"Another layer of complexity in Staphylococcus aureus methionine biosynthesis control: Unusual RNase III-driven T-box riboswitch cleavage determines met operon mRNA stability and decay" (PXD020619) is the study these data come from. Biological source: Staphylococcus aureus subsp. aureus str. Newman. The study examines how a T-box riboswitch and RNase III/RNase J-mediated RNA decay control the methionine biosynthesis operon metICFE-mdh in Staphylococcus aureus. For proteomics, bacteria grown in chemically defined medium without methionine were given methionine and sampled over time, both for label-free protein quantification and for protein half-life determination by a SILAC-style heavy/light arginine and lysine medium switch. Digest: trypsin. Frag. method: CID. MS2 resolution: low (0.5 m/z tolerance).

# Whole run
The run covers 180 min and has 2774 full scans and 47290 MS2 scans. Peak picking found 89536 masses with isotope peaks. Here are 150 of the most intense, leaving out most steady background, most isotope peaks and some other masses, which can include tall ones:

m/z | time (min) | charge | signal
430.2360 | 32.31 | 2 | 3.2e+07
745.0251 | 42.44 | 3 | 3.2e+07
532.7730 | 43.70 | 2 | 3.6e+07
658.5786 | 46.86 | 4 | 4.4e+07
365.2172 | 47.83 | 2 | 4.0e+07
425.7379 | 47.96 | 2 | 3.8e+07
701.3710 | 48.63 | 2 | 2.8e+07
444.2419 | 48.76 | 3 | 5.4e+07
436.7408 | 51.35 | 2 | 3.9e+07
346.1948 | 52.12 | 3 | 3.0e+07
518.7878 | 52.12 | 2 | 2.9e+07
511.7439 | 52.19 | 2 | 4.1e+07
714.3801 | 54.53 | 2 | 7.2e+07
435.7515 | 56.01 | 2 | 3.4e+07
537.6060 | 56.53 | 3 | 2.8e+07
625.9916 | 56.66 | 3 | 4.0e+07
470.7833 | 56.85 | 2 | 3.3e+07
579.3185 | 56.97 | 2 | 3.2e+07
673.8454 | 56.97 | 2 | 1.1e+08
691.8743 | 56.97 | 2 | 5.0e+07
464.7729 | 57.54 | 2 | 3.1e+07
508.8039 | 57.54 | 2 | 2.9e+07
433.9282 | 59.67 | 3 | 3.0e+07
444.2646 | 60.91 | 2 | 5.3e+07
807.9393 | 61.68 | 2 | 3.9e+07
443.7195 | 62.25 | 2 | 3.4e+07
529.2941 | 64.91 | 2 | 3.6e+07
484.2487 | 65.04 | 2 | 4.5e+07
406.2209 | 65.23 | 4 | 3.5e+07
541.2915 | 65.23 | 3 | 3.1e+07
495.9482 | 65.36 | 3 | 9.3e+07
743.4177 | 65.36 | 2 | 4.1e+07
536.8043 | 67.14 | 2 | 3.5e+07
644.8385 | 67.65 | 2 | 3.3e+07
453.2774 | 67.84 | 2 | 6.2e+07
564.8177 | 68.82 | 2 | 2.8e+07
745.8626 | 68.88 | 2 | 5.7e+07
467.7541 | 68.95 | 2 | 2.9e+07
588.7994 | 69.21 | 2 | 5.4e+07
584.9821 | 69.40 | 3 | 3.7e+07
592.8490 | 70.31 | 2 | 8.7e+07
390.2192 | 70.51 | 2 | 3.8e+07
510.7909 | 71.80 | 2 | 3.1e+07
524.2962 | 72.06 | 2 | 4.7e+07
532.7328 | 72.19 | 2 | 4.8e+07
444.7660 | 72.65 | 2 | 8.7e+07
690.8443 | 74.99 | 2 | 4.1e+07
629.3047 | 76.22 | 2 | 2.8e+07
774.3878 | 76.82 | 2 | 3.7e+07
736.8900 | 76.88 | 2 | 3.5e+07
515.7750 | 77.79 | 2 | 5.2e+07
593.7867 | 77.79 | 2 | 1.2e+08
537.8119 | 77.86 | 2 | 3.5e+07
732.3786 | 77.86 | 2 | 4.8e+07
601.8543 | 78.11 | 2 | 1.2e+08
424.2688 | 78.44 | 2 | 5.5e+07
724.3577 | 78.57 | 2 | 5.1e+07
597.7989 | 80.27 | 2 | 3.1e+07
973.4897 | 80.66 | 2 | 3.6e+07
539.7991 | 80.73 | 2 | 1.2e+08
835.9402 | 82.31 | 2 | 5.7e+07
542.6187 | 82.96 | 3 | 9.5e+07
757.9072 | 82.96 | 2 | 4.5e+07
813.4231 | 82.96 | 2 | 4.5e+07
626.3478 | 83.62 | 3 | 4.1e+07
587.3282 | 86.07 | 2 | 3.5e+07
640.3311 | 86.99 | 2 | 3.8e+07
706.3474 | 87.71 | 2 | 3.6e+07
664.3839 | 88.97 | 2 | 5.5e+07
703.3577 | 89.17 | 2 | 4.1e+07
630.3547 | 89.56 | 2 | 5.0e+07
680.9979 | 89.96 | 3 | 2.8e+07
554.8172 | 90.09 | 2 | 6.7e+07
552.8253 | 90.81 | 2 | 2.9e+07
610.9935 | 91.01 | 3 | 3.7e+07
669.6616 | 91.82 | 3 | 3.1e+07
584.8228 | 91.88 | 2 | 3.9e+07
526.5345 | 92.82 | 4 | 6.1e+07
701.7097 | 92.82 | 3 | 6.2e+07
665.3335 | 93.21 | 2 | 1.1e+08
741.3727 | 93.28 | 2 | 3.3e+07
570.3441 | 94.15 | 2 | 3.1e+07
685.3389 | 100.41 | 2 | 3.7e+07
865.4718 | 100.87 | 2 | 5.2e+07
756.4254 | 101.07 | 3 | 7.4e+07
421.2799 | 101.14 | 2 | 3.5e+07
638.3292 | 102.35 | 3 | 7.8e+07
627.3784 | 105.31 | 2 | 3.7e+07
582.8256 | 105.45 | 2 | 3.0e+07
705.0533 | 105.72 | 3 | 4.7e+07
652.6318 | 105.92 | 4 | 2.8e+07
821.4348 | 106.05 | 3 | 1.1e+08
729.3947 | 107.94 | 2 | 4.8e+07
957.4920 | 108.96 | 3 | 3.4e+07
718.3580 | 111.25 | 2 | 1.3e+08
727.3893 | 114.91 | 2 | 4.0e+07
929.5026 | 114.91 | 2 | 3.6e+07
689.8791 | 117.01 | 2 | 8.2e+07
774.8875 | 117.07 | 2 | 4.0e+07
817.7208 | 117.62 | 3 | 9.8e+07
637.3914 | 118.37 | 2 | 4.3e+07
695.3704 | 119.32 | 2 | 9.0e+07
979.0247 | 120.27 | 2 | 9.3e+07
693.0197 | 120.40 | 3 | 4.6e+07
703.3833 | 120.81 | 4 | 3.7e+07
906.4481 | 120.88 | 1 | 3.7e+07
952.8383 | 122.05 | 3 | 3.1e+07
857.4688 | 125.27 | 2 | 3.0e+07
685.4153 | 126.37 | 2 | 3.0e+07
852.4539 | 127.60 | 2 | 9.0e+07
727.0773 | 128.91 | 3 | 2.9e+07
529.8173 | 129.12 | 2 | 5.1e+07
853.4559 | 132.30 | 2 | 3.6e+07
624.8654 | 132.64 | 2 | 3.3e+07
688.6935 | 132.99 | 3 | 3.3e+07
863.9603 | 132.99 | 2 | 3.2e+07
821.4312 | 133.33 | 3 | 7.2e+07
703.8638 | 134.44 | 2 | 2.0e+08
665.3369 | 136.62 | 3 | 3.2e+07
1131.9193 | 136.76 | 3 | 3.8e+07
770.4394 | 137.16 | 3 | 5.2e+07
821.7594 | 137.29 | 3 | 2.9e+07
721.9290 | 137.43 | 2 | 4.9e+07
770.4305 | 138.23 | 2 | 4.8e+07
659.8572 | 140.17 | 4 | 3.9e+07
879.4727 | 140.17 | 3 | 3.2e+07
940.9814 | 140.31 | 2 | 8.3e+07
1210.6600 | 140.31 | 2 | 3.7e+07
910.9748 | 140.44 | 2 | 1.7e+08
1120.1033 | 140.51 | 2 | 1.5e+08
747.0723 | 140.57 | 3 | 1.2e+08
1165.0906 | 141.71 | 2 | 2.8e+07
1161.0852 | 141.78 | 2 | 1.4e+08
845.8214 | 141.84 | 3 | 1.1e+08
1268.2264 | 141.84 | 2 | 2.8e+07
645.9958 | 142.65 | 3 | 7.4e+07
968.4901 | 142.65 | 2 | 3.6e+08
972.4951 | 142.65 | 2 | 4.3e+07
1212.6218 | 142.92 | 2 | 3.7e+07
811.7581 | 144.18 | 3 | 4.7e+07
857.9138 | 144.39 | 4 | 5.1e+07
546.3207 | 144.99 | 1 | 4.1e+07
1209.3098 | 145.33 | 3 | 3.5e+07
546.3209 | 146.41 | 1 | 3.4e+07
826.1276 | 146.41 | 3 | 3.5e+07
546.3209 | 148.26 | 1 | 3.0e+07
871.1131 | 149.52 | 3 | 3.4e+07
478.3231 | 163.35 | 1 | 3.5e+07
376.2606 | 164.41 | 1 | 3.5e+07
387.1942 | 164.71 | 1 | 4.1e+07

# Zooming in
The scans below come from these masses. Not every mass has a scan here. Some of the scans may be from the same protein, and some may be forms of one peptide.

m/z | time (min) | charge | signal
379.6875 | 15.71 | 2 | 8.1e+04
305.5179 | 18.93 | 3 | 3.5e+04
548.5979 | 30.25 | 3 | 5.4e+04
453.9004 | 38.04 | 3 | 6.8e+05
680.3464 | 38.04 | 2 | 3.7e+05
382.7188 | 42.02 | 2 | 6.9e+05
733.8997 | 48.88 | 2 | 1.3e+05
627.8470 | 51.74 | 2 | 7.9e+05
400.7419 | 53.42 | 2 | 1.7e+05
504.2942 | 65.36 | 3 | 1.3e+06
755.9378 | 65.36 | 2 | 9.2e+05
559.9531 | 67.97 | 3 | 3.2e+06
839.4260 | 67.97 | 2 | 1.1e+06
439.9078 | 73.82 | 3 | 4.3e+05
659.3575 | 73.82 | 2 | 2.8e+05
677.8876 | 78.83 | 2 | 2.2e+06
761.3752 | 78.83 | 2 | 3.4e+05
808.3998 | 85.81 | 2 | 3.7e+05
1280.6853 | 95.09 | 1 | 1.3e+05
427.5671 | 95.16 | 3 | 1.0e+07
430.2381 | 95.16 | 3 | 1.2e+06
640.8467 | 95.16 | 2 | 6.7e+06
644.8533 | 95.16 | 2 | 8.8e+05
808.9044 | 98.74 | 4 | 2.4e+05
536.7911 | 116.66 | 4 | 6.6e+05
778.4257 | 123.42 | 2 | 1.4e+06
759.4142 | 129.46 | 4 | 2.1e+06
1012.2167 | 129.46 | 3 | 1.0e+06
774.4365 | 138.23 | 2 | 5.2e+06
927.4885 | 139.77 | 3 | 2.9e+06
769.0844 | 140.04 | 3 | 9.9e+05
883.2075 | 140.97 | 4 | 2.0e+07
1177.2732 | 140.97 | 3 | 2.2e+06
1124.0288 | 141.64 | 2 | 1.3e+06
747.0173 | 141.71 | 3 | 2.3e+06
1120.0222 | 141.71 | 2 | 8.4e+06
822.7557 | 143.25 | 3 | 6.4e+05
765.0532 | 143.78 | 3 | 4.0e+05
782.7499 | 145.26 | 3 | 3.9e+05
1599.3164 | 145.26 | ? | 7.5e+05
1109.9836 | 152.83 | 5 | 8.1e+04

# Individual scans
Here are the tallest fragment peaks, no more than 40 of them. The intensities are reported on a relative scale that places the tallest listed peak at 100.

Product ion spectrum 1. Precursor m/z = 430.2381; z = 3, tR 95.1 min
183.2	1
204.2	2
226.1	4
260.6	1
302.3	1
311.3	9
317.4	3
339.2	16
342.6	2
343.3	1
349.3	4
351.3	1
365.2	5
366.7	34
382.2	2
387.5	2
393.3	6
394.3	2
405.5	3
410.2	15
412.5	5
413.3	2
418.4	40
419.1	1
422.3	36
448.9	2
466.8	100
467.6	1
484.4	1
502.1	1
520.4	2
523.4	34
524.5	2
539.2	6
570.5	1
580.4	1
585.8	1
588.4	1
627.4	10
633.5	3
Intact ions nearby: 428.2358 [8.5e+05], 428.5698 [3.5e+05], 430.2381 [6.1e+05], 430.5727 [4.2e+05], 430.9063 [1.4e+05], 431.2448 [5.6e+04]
Proposed peptide: ENLAEVLDK(+8)HL - almost certain
Source protein: Thioredoxin (trxA, P0A0K6)
Peak assignments:
405.5 y3
633.5 y5
317.4 y5^2
366.7 y6^2
466.8 y8^2
523.4 y9^2
226.1 b2-18
339.2 b3-18
410.2 b4-18

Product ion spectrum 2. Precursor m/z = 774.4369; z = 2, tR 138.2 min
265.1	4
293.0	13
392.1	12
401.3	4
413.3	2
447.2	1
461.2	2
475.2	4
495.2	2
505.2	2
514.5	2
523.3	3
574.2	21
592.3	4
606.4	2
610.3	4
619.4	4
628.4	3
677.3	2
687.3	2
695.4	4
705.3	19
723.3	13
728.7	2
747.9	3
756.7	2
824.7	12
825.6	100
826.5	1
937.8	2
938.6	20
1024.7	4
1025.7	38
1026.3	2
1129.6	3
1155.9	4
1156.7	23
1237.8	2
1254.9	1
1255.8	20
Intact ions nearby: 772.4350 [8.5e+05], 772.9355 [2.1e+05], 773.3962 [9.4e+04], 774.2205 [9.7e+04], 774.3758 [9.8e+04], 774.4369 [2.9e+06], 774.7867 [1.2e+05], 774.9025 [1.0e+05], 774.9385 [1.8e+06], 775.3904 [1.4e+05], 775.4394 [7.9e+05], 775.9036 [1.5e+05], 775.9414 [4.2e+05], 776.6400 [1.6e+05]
Proposed peptide: YEVMSIPTLIVFK(+8) - almost certain
Source protein: Thioredoxin (trxA, P0A0K6)
Peak assignments:
401.3 y3
514.5 y4
825.6 y7
413.3 y7^2
938.6 y8
1025.7 y9
1156.7 y10
1255.8 y11
628.4 y11^2
293.0 b2
392.1 b3
523.3 b4
610.3 b5
723.3 b6
1237.8 y11-18
619.4 y11-18^2
505.2 b4-18
592.3 b5-18
705.3 b6-18
1129.6 b10-18
265.1 a2
695.4 a6
826.5 y7+i

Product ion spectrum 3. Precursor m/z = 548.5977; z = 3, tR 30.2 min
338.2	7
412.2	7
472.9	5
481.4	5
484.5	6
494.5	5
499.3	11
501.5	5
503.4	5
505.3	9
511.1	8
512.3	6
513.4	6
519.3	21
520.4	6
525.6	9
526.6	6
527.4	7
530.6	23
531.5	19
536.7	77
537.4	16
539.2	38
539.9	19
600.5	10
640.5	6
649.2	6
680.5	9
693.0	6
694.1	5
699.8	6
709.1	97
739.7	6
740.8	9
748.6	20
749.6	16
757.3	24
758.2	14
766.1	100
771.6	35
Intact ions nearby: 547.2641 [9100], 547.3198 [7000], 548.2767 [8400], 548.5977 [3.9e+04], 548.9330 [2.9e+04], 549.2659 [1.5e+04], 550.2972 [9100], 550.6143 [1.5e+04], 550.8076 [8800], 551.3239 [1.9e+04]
Proposed peptide: INGC(cam)HYC(cam)VDIHKK - almost certain
Source protein: Alkylhydroperoxidase AhpD family protein (NWMN_2371, A0A0H3KIR5)
Peak assignments:
525.6 y4
640.5 y5
739.7 y6
600.5 y9^2
680.5 y10^2
709.1 y11^2
766.1 y12^2
740.8 b12-18^2

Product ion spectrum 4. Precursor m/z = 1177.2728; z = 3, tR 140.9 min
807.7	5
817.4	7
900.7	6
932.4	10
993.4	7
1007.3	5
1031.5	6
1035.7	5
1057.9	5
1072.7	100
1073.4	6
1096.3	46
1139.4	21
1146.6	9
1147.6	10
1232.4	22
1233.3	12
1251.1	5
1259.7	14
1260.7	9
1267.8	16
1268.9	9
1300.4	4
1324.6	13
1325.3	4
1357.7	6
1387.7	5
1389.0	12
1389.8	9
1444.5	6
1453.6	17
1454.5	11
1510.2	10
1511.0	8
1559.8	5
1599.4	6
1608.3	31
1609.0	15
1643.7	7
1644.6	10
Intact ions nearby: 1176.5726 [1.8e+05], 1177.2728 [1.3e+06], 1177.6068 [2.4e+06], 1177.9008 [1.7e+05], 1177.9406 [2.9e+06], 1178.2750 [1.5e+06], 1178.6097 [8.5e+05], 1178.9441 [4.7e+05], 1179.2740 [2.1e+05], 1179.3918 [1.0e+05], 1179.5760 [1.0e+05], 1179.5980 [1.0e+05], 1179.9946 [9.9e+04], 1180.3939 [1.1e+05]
Proposed peptide: MIAPVLEELAADYEGKADILKLDVDENPSTAAK - almost certain
Source protein: Thioredoxin (trxA, P0A0K6)
Peak assignments:
817.4 y8
932.4 y9
1031.5 y10
1146.6 y11
1259.7 y12
1387.7 y13
807.7 y15^2
900.7 y17^2
993.4 y19^2
1057.9 y20^2
1139.4 y21^2
1232.4 y23^2
1267.8 y24^2
1324.6 y25^2
1389.0 y26^2
1453.6 y27^2
1510.2 y28^2
1608.3 y30^2
1643.7 y31^2
1096.3 y31^3
1260.7 y12+i

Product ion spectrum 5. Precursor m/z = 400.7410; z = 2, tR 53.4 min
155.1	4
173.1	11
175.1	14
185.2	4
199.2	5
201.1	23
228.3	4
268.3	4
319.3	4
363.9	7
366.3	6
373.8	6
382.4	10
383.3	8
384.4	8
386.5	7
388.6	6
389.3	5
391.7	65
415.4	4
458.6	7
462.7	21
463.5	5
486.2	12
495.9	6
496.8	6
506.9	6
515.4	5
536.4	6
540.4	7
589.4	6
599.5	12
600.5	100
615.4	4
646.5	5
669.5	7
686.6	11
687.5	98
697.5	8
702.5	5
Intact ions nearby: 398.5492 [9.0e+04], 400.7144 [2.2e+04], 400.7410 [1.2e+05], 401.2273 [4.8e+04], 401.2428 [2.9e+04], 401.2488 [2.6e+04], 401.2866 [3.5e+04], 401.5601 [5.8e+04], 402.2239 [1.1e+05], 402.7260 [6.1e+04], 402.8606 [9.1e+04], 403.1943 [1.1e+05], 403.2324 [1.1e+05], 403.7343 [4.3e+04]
Proposed peptide: ISNAFLK(+8) - almost certain
Source protein: Uncharacterized protein (NWMN_0948, A0A0H3KFN5)
Peak assignments:
155.1 y1
268.3 y2
415.4 y3
486.2 y4
600.5 y5
687.5 y6
201.1 b2
646.5 b6
669.5 y6-18
515.4 b5-18
173.1 a2
391.7 prec-18^2

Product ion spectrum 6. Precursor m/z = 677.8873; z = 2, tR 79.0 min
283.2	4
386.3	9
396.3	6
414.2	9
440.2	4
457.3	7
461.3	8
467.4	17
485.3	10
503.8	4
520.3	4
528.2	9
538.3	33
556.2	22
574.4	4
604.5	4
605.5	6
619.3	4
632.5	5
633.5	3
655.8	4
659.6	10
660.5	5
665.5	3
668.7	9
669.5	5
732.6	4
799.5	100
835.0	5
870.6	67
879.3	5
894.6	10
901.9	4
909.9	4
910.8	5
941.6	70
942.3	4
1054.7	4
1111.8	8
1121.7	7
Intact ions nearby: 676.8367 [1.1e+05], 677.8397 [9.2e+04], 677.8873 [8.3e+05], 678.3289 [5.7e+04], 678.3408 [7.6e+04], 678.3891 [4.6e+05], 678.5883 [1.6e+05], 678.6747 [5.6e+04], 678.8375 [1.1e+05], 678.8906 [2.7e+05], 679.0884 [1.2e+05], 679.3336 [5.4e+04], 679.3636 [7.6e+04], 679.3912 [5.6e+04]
Proposed peptide: SGVGLAAPQINISK - almost certain
Source protein: Peptide deformylase (def, P68826)
Peak assignments:
461.3 y4
574.4 y5
799.5 y7
870.6 y8
941.6 y9
1054.7 y10
528.2 y10^2
1111.8 y11
414.2 b5
485.3 b6
894.6 b10
1121.7 b12
283.2 b4-18
396.3 b5-18
467.4 b6-18
538.3 b7-18
386.3 a5
457.3 a6
556.2 b7 or y11^2
668.7 prec-18^2

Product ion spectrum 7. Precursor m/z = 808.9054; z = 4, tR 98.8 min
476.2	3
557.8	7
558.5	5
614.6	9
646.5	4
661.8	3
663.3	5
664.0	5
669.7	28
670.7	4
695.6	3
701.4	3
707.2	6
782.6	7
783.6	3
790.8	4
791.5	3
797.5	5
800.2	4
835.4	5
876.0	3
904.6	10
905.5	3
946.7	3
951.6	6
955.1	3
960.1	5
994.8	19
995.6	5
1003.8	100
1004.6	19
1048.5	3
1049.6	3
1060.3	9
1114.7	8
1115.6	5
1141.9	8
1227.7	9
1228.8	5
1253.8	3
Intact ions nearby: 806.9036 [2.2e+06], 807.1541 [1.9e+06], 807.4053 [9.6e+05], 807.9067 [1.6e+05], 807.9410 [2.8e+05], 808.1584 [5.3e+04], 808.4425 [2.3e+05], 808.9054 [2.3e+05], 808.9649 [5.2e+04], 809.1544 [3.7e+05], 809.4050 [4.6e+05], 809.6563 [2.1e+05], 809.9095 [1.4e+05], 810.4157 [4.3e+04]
Proposed peptide: IVSHSVQEAYLPTGEGC(cam)LSVDDNVAGLVHR(+10) - highly likely
Source protein: Peptide deformylase (def, P68826)
Peak assignments:
646.5 y12^2
876.0 y16^2
904.6 y17^2
955.1 y18^2
1003.8 y19^2
669.7 y19^3
1060.3 y20^2
1141.9 y21^2
951.6 b9
1114.7 b10
1227.7 b11
614.6 b11^2
994.8 y19-18^2
1115.6 b10+i
1228.8 b11+i

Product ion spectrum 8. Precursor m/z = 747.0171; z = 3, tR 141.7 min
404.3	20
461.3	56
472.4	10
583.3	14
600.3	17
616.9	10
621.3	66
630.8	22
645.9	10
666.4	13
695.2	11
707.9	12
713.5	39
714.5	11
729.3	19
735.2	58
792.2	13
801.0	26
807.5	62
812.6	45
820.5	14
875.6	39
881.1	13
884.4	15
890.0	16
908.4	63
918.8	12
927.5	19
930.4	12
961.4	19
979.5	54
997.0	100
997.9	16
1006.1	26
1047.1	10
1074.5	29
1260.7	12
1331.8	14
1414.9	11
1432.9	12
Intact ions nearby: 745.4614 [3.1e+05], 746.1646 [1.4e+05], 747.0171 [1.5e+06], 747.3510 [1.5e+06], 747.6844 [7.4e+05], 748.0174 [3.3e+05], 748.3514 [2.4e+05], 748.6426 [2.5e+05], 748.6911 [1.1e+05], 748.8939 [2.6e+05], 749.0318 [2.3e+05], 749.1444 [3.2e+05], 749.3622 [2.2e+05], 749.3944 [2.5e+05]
Proposed peptide: VESGVQLVDFWATWC(cam)GPC(cam)K - almost certain
Source protein: Thioredoxin (trxA, P0A0K6)
Peak assignments:
404.3 y3
461.3 y4
621.3 y5
807.5 y6
908.4 y7
979.5 y8
820.5 y13^2
884.4 y14^2
1006.1 y17^2
472.4 b5
600.3 b6
713.5 b7
812.6 b8
927.5 b9
1074.5 b10
1260.7 b11
630.8 b11^2
1331.8 b12
666.4 b12^2
1432.9 b13
890.0 b15^2
918.8 b16^2
1047.1 b18^2
961.4 y8-18
875.6 y14-18^2
997.0 y17-18^2
707.9 b13-18^2
801.0 b14-18^2
881.1 b15-18^2
583.3 y9^2 or b6-17

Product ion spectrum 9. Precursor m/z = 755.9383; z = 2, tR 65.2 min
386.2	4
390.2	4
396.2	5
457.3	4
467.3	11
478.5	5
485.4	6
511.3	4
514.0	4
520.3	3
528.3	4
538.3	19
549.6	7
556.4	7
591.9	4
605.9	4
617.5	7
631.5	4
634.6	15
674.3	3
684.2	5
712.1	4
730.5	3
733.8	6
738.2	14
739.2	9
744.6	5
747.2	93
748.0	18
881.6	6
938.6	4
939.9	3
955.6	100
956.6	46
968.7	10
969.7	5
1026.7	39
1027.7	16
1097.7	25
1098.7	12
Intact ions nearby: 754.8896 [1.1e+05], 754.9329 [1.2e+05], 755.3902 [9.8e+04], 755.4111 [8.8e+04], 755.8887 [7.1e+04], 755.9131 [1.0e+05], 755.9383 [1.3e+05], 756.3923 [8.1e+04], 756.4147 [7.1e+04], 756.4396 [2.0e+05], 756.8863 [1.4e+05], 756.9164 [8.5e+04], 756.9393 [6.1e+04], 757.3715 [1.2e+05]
Relative to scan 6, this peptide measures about 156.10 Da heavier. Shifted by that mass: scan 6's y4 to 617.5 (y5 here), y5 to 730.5 (y6 here), y7 to 955.6 (y8 here), y8 to 1026.7 (y9 here), y9 to 1097.7 (y10 here).
Proposed peptide: SGVGLAAPQINISKR - almost certain
Source protein: Peptide deformylase (def, P68826)
Peak assignments:
390.2 y3
617.5 y5
730.5 y6
955.6 y8
478.5 y8^2
1026.7 y9
514.0 y9^2
1097.7 y10
549.6 y10^2
605.9 y11^2
634.6 y12^2
556.4 b7
938.6 y8-17
396.2 b5-18
467.3 b6-18
538.3 b7-18
386.2 a5
457.3 a6
747.2 prec-18^2
956.6 y8+i
1027.7 y9+i
1098.7 y10+i

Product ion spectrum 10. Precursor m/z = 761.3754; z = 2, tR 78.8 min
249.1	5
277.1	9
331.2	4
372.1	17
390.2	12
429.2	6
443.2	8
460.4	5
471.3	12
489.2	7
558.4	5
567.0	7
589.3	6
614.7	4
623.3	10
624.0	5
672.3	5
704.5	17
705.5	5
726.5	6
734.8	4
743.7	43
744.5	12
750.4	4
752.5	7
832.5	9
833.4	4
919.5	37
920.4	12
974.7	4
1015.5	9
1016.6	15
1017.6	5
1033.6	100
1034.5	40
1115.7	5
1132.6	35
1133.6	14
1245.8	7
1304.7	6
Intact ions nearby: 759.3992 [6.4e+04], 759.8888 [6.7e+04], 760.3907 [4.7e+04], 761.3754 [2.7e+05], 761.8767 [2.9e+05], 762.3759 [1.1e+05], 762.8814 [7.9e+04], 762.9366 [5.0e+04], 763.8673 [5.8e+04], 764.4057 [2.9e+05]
Proposed peptide: EFLVNSQDEEIAK - almost certain
Source protein: Peptide deformylase (def, P68826)
Peak assignments:
331.2 y3
589.3 y5
704.5 y6
832.5 y7
919.5 y8
1033.6 y9
1132.6 y10
567.0 y10^2
1245.8 y11
623.3 y11^2
277.1 b2
390.2 b3
489.2 b4
1304.7 b11
1015.5 y9-18
1016.6 y9-17
1115.7 y10-17
372.1 b3-18
471.3 b4-18
672.3 b6-18
249.1 a2
752.5 prec-18^2
705.5 y6+i
833.4 y7+i
920.4 y8+i
1017.6 y9-17+i
1034.5 y9+i
1133.6 y10+i

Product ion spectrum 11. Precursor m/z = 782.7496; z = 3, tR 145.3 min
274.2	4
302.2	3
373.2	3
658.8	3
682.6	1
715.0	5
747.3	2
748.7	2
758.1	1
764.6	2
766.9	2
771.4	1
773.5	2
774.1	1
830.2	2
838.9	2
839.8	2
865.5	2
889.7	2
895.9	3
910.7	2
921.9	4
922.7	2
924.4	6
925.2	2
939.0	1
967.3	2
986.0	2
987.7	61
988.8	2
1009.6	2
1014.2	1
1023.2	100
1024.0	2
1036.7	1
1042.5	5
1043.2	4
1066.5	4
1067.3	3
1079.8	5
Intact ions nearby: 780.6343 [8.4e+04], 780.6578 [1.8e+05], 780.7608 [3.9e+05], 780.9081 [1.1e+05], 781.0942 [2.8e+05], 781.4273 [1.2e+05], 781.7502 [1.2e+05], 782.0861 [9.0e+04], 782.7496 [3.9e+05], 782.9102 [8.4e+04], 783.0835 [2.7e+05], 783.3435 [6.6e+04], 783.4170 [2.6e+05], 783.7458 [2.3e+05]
Proposed peptide: (cam)-MIAPVLEELAADYEGKADILK - less likely
Source protein: Thioredoxin (trxA, P0A0K6), if the peptide is right
Peak assignments:
889.7 y16^2
1023.2 y19^2
1079.8 y20^2
302.2 b2
274.2 a2
987.7 y18^2 or b18^2

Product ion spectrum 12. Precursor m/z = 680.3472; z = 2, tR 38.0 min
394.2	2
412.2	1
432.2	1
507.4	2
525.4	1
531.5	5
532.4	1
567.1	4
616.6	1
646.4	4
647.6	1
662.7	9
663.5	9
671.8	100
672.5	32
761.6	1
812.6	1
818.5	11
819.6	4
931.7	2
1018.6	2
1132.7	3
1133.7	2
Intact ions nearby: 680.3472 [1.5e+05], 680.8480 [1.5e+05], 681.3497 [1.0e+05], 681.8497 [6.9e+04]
Proposed peptide: QVNSLGDDVKER - almost certain
Source protein: Uncharacterized protein (NWMN_0948, A0A0H3KFN5)
Peak assignments:
531.5 y4
646.4 y5
818.5 y7
1132.7 y10
567.1 y10^2
671.8 prec-18^2
532.4 y4+i
647.6 y5+i
819.6 y7+i
1133.7 y10+i

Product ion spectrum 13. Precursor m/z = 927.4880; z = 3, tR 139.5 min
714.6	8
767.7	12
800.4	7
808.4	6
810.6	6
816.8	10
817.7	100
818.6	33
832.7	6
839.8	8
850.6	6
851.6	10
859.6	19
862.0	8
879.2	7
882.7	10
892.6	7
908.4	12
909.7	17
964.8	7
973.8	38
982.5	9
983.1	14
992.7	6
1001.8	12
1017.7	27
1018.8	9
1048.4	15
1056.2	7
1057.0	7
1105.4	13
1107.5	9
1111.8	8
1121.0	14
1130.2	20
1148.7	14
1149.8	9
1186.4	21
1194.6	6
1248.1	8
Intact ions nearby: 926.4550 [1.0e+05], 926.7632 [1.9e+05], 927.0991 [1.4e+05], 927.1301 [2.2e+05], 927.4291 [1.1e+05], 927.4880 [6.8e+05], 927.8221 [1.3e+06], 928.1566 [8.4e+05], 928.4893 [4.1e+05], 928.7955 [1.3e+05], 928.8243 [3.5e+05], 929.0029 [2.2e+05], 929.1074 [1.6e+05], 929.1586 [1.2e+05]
Proposed peptide: LDVDENPSTAAKYEVMSIPTLIVFK - highly likely
Source protein: Thioredoxin (trxA, P0A0K6)
Peak assignments:
817.7 y7
1017.7 y9
1148.7 y10
1048.4 y19^2
1105.4 y20^2
767.7 b14^2
882.7 b16^2
982.5 b18^2
1194.6 b22^2
973.8 b18-18^2
818.6 y7+i
1018.8 y9+i
1149.8 y10+i

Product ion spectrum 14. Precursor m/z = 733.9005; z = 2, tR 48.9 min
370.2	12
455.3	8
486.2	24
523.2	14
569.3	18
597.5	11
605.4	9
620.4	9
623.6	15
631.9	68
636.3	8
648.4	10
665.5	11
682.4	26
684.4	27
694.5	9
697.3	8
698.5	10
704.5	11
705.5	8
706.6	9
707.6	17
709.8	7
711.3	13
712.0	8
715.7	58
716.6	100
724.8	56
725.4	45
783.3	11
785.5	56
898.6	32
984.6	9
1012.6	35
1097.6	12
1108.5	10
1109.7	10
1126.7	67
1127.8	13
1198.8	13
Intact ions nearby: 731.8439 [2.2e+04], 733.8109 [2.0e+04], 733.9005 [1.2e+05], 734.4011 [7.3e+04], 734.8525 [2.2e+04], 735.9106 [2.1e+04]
Proposed peptide: GFK(+8)NNLTSNLTNK(+8) - almost certain
Source protein: Uncharacterized protein (NWMN_0948, A0A0H3KFN5)
Peak assignments:
370.2 y3
597.5 y5
684.4 y6
785.5 y7
898.6 y8
1012.6 y9
1126.7 y10
631.9 y11^2
455.3 b4
569.3 b5
682.4 b6
783.3 b7
984.6 b9
1097.6 b10
1198.8 b11
1108.5 y10-18
665.5 b6-17
724.8 prec-18^2
1127.8 y10+i

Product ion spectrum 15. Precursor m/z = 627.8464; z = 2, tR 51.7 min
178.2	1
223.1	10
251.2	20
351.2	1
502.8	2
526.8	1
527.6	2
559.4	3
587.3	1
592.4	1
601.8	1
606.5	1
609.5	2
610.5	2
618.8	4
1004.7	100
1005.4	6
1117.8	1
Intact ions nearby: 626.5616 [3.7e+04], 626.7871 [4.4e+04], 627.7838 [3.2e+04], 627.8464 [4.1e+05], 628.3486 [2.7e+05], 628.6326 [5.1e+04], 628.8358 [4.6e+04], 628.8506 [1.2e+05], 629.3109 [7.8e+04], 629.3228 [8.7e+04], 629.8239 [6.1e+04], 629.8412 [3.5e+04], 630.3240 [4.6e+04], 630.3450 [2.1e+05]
Proposed peptide: HIPMAIATSSVK - highly likely
Source protein: Haloacid dehalogenase-like hydrolase (NWMN_2221, A0A0H3KIF3)
Peak assignments:
1004.7 y10
502.8 y10^2
559.4 y11^2
251.2 b2
223.1 a2
618.8 prec-18^2

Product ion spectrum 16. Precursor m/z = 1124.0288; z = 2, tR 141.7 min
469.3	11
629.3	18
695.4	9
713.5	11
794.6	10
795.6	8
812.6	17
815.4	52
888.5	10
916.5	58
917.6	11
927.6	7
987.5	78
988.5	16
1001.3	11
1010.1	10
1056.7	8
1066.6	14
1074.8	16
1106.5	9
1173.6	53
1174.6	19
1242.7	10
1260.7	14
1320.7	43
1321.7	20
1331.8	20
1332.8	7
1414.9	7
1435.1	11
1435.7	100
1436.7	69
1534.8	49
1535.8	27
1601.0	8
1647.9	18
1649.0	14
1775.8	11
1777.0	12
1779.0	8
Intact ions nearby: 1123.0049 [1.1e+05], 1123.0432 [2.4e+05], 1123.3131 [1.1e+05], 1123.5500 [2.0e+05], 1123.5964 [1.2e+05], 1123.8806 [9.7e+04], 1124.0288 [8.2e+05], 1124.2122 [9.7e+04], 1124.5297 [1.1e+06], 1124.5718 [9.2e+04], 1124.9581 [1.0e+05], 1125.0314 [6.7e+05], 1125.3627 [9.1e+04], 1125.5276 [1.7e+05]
Relative to scan 8, the neutral mass is about 8.01 Da heavier. Recurring here: that scan's b7, b8, b9, b11 and b12. Moved by the same mass: that scan's y4 to 469.3, y5 to 629.3, y6 to 815.4, y7 to 916.5, y8 to 987.5.
Proposed peptide: VESGVQLVDFWATWC(cam)GPC(cam)K(+8) - almost certain
Source protein: Thioredoxin (trxA, P0A0K6)
Peak assignments:
469.3 y4
629.3 y5
815.4 y6
916.5 y7
987.5 y8
1173.6 y9
1320.7 y10
1435.7 y11
1534.8 y12
1647.9 y13
1775.8 y14
888.5 y14^2
1010.1 y17^2
713.5 b7
812.6 b8
927.6 b9
1260.7 b11
1331.8 b12
1779.0 b15
695.4 b7-18
794.6 b8-18
1056.7 b10-18
1242.7 b11-18
1414.9 b13-18
1601.0 b14-18
1074.8 y18^2 or b10
917.6 y7+i
988.5 y8+i
1174.6 y9+i
1321.7 y10+i
1332.8 b12+i
1436.7 y11+i
1535.8 y12+i
1649.0 y13+i
1777.0 y14+i

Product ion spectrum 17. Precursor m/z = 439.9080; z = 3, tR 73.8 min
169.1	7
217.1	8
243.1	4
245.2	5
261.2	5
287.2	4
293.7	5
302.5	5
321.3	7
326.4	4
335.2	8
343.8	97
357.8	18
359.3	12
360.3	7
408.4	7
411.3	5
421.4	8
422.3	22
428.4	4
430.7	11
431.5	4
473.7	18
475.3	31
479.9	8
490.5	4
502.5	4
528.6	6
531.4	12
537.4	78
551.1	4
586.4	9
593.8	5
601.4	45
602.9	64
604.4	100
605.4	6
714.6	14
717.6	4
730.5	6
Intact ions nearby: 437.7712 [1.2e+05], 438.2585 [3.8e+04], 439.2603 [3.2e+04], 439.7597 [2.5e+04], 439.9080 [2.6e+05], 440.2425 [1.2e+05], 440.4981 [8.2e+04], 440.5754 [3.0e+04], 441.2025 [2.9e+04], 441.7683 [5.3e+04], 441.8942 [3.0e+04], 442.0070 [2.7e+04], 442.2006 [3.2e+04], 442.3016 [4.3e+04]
Proposed peptide: LMKDIIEDVNK - almost certain
Source protein: Uncharacterized protein (NWMN_0948, A0A0H3KFN5)
Peak assignments:
261.2 y2
475.3 y4
604.4 y5
717.6 y6
359.3 y6^2
473.7 y8^2
537.4 y9^2
602.9 y10^2
245.2 b2
601.4 b5
714.6 b6
357.8 b6^2
422.3 b7^2
479.9 b8^2
217.1 a2
586.4 b10^2 or y5-18
605.4 y5+i

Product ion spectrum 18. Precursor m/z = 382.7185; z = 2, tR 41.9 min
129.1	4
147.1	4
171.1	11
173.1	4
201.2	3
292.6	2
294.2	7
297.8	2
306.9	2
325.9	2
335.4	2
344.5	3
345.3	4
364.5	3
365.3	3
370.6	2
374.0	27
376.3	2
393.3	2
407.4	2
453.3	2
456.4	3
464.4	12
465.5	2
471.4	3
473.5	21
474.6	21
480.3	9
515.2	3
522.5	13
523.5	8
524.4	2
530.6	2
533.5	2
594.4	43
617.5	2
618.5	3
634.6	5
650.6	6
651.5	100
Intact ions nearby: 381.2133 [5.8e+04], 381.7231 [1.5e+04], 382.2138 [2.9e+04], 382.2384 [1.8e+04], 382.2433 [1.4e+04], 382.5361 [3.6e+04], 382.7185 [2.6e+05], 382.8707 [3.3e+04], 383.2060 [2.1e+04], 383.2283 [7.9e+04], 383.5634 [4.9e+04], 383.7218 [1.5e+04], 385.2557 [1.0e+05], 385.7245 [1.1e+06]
Proposed peptide: IGNSVFK - almost certain
Source protein: Uncharacterized protein (NWMN_0948, A0A0H3KFN5)
Peak assignments:
147.1 y1
294.2 y2
393.3 y3
480.3 y4
594.4 y5
651.5 y6
171.1 b2
471.4 b5
618.5 b6
129.1 y1-18
376.3 y3-17
453.3 b5-18
374.0 prec-18^2

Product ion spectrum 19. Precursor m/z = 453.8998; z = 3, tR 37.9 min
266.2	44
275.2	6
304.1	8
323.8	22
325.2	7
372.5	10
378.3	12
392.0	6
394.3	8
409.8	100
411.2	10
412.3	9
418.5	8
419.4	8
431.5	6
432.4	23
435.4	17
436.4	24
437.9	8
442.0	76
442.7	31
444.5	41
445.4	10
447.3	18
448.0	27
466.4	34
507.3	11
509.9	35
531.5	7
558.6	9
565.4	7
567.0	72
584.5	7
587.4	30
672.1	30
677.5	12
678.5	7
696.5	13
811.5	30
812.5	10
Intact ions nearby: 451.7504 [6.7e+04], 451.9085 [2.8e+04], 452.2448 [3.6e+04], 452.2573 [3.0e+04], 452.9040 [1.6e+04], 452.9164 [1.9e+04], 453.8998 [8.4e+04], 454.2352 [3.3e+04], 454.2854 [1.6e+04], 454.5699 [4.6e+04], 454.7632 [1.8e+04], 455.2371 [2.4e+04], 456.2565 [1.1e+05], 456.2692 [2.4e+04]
Proposed peptide: QVNSLGDDVKER - almost certain
Source protein: Uncharacterized protein (NWMN_0948, A0A0H3KFN5)
Peak assignments:
304.1 y2
432.4 y3
531.5 y4
266.2 y4^2
323.8 y5^2
409.8 y7^2
466.4 y8^2
509.9 y9^2
567.0 y10^2
378.3 y10^3
325.2 b3-17
584.5 b11-18^2
411.2 b4-18 or y11^3
448.0 prec-18^3

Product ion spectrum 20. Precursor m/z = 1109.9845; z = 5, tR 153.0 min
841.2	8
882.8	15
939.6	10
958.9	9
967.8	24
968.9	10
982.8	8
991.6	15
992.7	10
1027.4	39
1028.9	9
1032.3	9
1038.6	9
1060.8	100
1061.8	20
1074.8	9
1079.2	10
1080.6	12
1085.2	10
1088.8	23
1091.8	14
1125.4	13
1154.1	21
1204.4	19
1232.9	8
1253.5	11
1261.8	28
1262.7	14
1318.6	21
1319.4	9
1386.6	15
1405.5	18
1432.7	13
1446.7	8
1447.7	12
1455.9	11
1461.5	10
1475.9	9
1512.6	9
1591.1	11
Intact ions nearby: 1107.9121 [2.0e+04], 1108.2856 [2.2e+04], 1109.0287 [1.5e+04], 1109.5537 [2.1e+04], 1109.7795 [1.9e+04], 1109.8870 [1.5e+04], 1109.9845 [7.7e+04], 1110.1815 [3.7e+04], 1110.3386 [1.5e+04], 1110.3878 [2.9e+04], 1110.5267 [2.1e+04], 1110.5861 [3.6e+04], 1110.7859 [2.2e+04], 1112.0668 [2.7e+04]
Proposed peptide: no confident match

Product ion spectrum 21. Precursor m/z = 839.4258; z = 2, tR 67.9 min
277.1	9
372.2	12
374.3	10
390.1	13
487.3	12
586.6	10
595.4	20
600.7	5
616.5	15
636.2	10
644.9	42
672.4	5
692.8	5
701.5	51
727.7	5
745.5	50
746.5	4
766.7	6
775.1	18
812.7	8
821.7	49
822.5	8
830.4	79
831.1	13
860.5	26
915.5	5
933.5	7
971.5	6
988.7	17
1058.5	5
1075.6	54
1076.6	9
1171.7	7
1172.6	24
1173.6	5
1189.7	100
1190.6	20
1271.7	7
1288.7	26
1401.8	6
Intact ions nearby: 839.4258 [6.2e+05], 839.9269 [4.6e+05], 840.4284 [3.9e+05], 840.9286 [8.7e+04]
Relative to scan 10, this peptide measures about 156.10 Da heavier. The peaks in common include scan 10's b2 and b3. Moved by the same mass: that scan's y3 to 487.3 (y4 here), y5 to 745.5 (y6 here), y6 to 860.5 (y7 here), y7 to 988.7 (y8 here), y8 to 1075.6 (y9 here).
Proposed peptide: EFLVNSQDEEIAKR - almost certain
Source protein: Peptide deformylase (def, P68826)
Peak assignments:
374.3 y3
487.3 y4
616.5 y5
745.5 y6
860.5 y7
988.7 y8
1075.6 y9
1189.7 y10
595.4 y10^2
1288.7 y11
644.9 y11^2
1401.8 y12
701.5 y12^2
775.1 y13^2
277.1 b2
390.1 b3
933.5 b8
971.5 y8-17
1058.5 y9-17
1171.7 y10-18
1172.6 y10-17
586.6 y10-18^2
1271.7 y11-17
372.2 b3-18
672.4 b6-18
915.5 b8-18
830.4 prec-18^2
746.5 y6+i
1076.6 y9+i
1190.6 y10+i

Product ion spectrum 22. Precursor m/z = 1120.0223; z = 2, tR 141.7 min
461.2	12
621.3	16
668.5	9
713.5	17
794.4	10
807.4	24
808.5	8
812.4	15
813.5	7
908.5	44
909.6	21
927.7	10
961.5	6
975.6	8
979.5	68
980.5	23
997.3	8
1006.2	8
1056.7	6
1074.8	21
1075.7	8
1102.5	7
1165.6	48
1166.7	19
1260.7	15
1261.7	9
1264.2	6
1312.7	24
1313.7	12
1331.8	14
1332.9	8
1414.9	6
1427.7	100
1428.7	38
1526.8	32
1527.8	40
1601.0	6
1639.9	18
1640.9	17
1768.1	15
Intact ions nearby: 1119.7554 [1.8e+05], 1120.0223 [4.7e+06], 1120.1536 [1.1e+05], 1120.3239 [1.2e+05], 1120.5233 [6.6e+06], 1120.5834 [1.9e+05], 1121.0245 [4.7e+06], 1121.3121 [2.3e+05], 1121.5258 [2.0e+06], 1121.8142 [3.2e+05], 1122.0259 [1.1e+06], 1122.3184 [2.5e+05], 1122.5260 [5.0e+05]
The same neutral mass as scan 8, in a different charge state and at about the same time. Recurring here: that scan's b11, b12, y4, y5, y6, y7, y8 and y17^2.
Proposed peptide: VESGVQLVDFWATWC(cam)GPC(cam)K - almost certain
Source protein: Thioredoxin (trxA, P0A0K6)
Peak assignments:
461.2 y4
621.3 y5
807.4 y6
908.5 y7
979.5 y8
1165.6 y9
1312.7 y10
1427.7 y11
1526.8 y12
1639.9 y13
1768.1 y14
1006.2 y17^2
713.5 b7
812.4 b8
927.7 b9
1074.8 b10
1260.7 b11
1331.8 b12
961.5 y8-18
997.3 y17-18^2
794.4 b8-18
1056.7 b10-18
1414.9 b13-18
1601.0 b14-18
808.5 y6+i
813.5 b8+i
980.5 y8+i
1075.7 b10+i
1166.7 y9+i
1261.7 b11+i
1332.9 b12+i
1428.7 y11+i
1640.9 y13+i

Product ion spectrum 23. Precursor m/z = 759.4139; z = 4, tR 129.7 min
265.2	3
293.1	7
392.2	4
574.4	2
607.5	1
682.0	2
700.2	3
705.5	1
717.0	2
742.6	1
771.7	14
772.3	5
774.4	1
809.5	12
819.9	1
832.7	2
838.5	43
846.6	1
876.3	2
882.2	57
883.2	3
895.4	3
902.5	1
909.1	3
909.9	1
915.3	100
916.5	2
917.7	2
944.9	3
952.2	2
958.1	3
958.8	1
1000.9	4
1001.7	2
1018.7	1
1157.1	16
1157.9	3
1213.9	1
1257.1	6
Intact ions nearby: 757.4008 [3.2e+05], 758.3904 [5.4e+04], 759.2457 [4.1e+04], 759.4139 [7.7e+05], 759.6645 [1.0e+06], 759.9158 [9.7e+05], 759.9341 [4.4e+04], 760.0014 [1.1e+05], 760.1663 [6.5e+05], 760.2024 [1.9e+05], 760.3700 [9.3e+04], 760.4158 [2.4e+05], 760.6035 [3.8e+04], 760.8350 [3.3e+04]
Relative to scan 2, the neutral mass is about 1486.77 Da heavier. Shared peaks include that scan's b2 and b3. Shifted by that mass, divided by the ion's charge: scan 2's y7^2 to 1157.1 (y21^2 here).
Proposed peptide: YEVMSIPTLIVFKDGQPVDKVVGFQPK - almost certain
Source protein: Thioredoxin (trxA, P0A0K6)
Peak assignments:
700.2 y13^2
895.4 y16^2
944.9 y17^2
1157.1 y21^2
771.7 y21^3
809.5 y22^3
1257.1 y23^2
882.2 y24^3
915.3 y25^3
293.1 b2
392.2 b3
265.2 a2
838.5 y23^3 or b15-18^2

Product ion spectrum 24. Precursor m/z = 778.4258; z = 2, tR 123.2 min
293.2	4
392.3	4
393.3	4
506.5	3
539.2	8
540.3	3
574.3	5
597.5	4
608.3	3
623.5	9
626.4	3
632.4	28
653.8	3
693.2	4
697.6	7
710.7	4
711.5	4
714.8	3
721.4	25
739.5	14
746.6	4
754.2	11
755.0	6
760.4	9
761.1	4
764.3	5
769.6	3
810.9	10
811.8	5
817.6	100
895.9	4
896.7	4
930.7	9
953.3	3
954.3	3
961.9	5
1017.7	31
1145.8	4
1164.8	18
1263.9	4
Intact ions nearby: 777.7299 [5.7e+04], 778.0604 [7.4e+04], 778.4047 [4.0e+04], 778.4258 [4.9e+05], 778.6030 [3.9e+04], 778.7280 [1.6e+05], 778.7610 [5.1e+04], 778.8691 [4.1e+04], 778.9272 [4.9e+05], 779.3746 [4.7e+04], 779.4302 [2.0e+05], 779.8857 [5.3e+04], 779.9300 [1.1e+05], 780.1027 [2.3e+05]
Compared with scan 2, this peptide measures about 7.98 Da heavier. Shared peaks include scan 2's b2 and b3. Shifted by that mass, divided by the ion's charge: that scan's y10 to 1164.8, y11 to 1263.9, y11^2 to 632.4.
Proposed peptide: YEVM(ox)SIPTLIVFK - almost certain
Source protein: Thioredoxin (trxA, P0A0K6)
Peak assignments:
393.3 y3
506.5 y4
817.6 y7
930.7 y8
1017.7 y9
1164.8 y10
1263.9 y11
632.4 y11^2
293.2 b2
392.3 b3
539.2 b4
626.4 b5
739.5 b6
623.5 y11-18^2
608.3 b5-18
721.4 b6-18
711.5 a6
769.6 prec-18^2
540.3 b4+i

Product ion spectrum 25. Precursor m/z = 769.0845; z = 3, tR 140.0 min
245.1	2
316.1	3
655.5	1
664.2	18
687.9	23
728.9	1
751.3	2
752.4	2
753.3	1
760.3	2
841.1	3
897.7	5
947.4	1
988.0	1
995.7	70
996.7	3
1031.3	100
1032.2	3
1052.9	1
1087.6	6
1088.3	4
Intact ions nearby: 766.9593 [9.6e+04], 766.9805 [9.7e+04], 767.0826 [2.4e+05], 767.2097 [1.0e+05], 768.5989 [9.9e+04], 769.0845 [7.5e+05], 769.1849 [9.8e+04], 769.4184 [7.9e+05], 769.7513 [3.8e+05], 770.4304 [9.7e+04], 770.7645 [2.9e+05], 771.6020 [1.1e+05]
Relative to scan 4, the neutral mass is about 1224.56 Da lighter. Shifted by that mass, divided by the ion's charge: that scan's y27^2 to 841.1 (y15^2 here), y28^2 to 897.7 (y16^2 here), y30^2 to 995.7 (y18^2 here), y31^2 to 1031.3 (y19^2 here), y31^3 to 687.9 (y19^3 here).
Proposed peptide: MIAPVLEELAADYEGK(+8)ADILK(+8) - highly likely
Source protein: Thioredoxin (trxA, P0A0K6)
Peak assignments:
841.1 y15^2
897.7 y16^2
995.7 y18^2
664.2 y18^3
1031.3 y19^2
687.9 y19^3
1087.6 y20^2
245.1 b2
316.1 b3

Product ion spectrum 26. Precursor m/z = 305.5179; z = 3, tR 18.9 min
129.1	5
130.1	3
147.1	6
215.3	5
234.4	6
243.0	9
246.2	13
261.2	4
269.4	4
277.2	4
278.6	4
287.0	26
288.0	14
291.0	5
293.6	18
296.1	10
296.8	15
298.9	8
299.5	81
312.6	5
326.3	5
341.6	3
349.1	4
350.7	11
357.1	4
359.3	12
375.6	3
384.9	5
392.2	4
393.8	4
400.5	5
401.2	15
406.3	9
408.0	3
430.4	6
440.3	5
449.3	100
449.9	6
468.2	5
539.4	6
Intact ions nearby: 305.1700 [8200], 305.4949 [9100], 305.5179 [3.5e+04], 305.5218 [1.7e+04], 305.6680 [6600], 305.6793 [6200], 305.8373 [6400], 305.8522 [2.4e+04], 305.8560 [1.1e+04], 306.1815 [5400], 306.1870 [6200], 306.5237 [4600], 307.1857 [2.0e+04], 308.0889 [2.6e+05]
Proposed peptide: QRAEAIVK - highly likely
Source protein: Uncharacterized protein (NWMN_0948, A0A0H3KFN5)
Peak assignments:
147.1 y1
246.2 y2
359.3 y3
430.4 y4
393.8 y7^2
243.0 b4^2
299.5 prec-18^3

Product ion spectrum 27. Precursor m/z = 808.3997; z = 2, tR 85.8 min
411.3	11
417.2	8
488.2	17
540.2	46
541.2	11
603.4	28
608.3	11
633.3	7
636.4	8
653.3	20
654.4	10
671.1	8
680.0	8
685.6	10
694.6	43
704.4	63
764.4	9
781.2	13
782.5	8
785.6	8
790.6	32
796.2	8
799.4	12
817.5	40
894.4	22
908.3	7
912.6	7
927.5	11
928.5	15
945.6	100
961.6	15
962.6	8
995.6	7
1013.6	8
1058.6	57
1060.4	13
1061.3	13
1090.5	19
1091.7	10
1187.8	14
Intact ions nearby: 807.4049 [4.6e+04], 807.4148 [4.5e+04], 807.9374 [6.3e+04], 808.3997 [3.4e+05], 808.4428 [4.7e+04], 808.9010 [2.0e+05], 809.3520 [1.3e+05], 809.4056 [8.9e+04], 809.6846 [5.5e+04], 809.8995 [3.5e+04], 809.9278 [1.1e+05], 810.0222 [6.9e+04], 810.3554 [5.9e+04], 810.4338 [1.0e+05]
Proposed peptide: EGAGNEIQLTDAIER - almost certain
Source protein: UTP--glucose-1-phosphate uridylyltransferase (gtaB, Q99RD4)
Peak assignments:
417.2 y3
488.2 y4
603.4 y5
704.4 y6
817.5 y7
945.6 y8
1058.6 y9
680.0 y12^2
912.6 b9
1013.6 b10
927.5 y8-18
928.5 y8-17
411.3 b5-18
540.2 b6-18
653.3 b7-18
894.4 b9-18
995.6 b10-18

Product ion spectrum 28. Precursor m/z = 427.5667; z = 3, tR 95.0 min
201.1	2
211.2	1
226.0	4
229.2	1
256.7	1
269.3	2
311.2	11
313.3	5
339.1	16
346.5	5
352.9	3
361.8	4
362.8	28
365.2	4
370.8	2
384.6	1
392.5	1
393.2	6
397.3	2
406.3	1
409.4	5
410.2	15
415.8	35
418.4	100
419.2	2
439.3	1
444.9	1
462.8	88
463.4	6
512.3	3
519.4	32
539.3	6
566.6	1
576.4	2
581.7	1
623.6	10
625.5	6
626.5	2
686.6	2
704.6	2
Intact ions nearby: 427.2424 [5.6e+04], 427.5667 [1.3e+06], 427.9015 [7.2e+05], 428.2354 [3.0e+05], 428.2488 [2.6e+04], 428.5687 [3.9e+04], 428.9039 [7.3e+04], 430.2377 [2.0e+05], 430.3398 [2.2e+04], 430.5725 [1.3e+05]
Compared with scan 1, the neutral mass is about 8.01 Da lighter. Moved by the same mass, divided by the ion's charge: that scan's y3 to 397.3, y5 to 625.5, y5^2 to 313.3, y6^2 to 362.8, y8^2 to 462.8.
Proposed peptide: ENLAEVLDKHL - almost certain
Source protein: Thioredoxin (trxA, P0A0K6)
Peak assignments:
269.3 y2
397.3 y3
512.3 y4
625.5 y5
313.3 y5^2
362.8 y6^2
462.8 y8^2
519.4 y9^2
418.4 y7-18^2
339.1 b3-18
410.2 b4-18
539.3 b5-18
626.5 y5+i

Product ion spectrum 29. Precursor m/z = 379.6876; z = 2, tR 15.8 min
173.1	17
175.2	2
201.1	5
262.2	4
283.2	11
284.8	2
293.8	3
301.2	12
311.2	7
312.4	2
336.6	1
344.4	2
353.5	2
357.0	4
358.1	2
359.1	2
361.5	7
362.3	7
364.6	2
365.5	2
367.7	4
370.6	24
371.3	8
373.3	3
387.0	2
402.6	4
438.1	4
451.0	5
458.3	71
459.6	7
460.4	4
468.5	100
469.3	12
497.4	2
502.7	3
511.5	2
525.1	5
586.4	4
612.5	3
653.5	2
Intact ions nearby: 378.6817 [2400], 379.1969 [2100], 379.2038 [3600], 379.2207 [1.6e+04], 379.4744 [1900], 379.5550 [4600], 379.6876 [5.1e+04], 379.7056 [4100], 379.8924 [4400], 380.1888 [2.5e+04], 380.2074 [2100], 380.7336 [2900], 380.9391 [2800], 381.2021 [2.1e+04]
Proposed peptide: DGQPVDK - almost certain
Source protein: Thioredoxin (trxA, P0A0K6)
Peak assignments:
262.2 y2
458.3 y4
586.4 y5
293.8 y5^2
173.1 b2
301.2 b3
612.5 b6
283.2 b3-18
370.6 prec-18^2

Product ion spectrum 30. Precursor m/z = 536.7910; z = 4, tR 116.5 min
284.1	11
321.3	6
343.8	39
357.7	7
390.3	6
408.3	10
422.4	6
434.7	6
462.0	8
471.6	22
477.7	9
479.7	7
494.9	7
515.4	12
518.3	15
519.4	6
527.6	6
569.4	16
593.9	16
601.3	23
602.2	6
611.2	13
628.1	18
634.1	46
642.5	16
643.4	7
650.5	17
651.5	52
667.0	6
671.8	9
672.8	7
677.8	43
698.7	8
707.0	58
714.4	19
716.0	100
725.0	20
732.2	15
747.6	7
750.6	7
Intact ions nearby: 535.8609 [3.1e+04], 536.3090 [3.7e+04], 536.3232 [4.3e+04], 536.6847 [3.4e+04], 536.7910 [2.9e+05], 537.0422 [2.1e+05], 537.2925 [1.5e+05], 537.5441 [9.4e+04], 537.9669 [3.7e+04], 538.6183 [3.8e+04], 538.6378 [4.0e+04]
Against scan 17, this peptide measures about 826.43 Da heavier. Recurring here: scan 17's b5, b6, b7^2 and b8^2.
Proposed peptide: LMKDIIEDVNKIYGLDHK - almost certain
Source protein: Uncharacterized protein (NWMN_0948, A0A0H3KFN5)
Peak assignments:
284.1 y2
569.4 y5
732.2 y6
593.9 y10^2
651.5 y11^2
716.0 y12^2
477.7 y12^3
515.4 y13^3
634.1 y16^3
677.8 y17^3
601.3 b5
714.4 b6
422.4 b7^2
479.7 b8^2
650.5 b11^2
707.0 b12^2
602.2 b5+i

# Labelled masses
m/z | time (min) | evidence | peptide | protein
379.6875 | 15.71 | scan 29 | DGQPVDK | trxA
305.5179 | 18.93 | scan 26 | QRAEAIVK | Uncharacterized protein (A0A0H3KFN5)
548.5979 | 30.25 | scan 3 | INGC(cam)HYC(cam)VDIHKK | Alkylhydroperoxidase AhpD family protein (A0A0H3KIR5)
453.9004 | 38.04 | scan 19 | QVNSLGDDVKER | Uncharacterized protein (A0A0H3KFN5)
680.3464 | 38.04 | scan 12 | QVNSLGDDVKER | Uncharacterized protein (A0A0H3KFN5)
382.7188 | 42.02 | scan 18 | IGNSVFK | Uncharacterized protein (A0A0H3KFN5)
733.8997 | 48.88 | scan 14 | GFK(+8)NNLTSNLTNK(+8) | Uncharacterized protein (A0A0H3KFN5)
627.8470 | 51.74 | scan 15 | HIPMAIATSSVK | Haloacid dehalogenase-like hydrolase (A0A0H3KIF3)
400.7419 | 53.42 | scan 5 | ISNAFLK(+8) | Uncharacterized protein (A0A0H3KFN5)
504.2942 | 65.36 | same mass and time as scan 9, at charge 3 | SGVGLAAPQINISKR | def
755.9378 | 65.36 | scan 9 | SGVGLAAPQINISKR | def
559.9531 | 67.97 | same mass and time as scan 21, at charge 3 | EFLVNSQDEEIAKR | def
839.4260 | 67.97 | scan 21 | EFLVNSQDEEIAKR | def
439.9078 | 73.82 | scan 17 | LMKDIIEDVNK | Uncharacterized protein (A0A0H3KFN5)
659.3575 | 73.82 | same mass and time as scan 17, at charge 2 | LMKDIIEDVNK | Uncharacterized protein (A0A0H3KFN5)
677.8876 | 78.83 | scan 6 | SGVGLAAPQINISK | def
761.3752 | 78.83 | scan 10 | EFLVNSQDEEIAK | def
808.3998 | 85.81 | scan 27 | EGAGNEIQLTDAIER | gtaB
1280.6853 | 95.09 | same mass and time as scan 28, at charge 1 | ENLAEVLDKHL | trxA
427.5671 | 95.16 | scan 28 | ENLAEVLDKHL | trxA
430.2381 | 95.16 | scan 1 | ENLAEVLDK(+8)HL | trxA
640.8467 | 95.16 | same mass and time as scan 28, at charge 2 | ENLAEVLDKHL | trxA
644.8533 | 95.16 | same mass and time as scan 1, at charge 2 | ENLAEVLDK(+8)HL | trxA
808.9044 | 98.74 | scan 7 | IVSHSVQEAYLPTGEGC(cam)LSVDDNVAGLVHR(+10) | def
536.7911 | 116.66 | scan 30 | LMKDIIEDVNKIYGLDHK | Uncharacterized protein (A0A0H3KFN5)
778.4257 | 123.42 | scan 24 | YEVM(ox)SIPTLIVFK | trxA
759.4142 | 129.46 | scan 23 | YEVMSIPTLIVFKDGQPVDKVVGFQPK | trxA
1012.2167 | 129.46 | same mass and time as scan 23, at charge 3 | YEVMSIPTLIVFKDGQPVDKVVGFQPK | trxA
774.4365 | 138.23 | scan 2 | YEVMSIPTLIVFK(+8) | trxA
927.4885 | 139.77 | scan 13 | LDVDENPSTAAKYEVMSIPTLIVFK | trxA
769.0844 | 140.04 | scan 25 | MIAPVLEELAADYEGK(+8)ADILK(+8) | trxA
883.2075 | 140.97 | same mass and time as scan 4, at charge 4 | MIAPVLEELAADYEGKADILKLDVDENPSTAAK | trxA
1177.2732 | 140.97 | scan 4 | MIAPVLEELAADYEGKADILKLDVDENPSTAAK | trxA
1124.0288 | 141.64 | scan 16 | VESGVQLVDFWATWC(cam)GPC(cam)K(+8) | trxA
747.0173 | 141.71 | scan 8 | VESGVQLVDFWATWC(cam)GPC(cam)K | trxA
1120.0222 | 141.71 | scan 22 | VESGVQLVDFWATWC(cam)GPC(cam)K | trxA
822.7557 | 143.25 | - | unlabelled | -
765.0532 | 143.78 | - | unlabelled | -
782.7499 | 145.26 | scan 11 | (cam)-MIAPVLEELAADYEGKADILK (only a guess) | trxA, if the peptide is right
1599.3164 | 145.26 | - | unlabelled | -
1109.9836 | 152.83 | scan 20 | unlabelled | -

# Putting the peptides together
- Scans 1, 2, 4, 8, 13, 16, 22, 23, 24, 25, 28 and 29: 8 peptides of Thioredoxin (trxA, P0A0K6). These scans cover residues 15-104 of its 104 residues. Scan 11 may belong here too.
- Scans 5, 12, 14, 17, 18, 19, 26 and 30: 7 peptides of Uncharacterized protein (NWMN_0948, A0A0H3KFN5). These scans cover residues 2-21, 43-50, 75-104 and 121-127 of its 180 residues.
- Scans 6, 7, 9, 10 and 21: 5 peptides of Peptide deformylase (def, P68826). These scans cover residues 39-52, 57-71 and 95-124 of its 183 residues.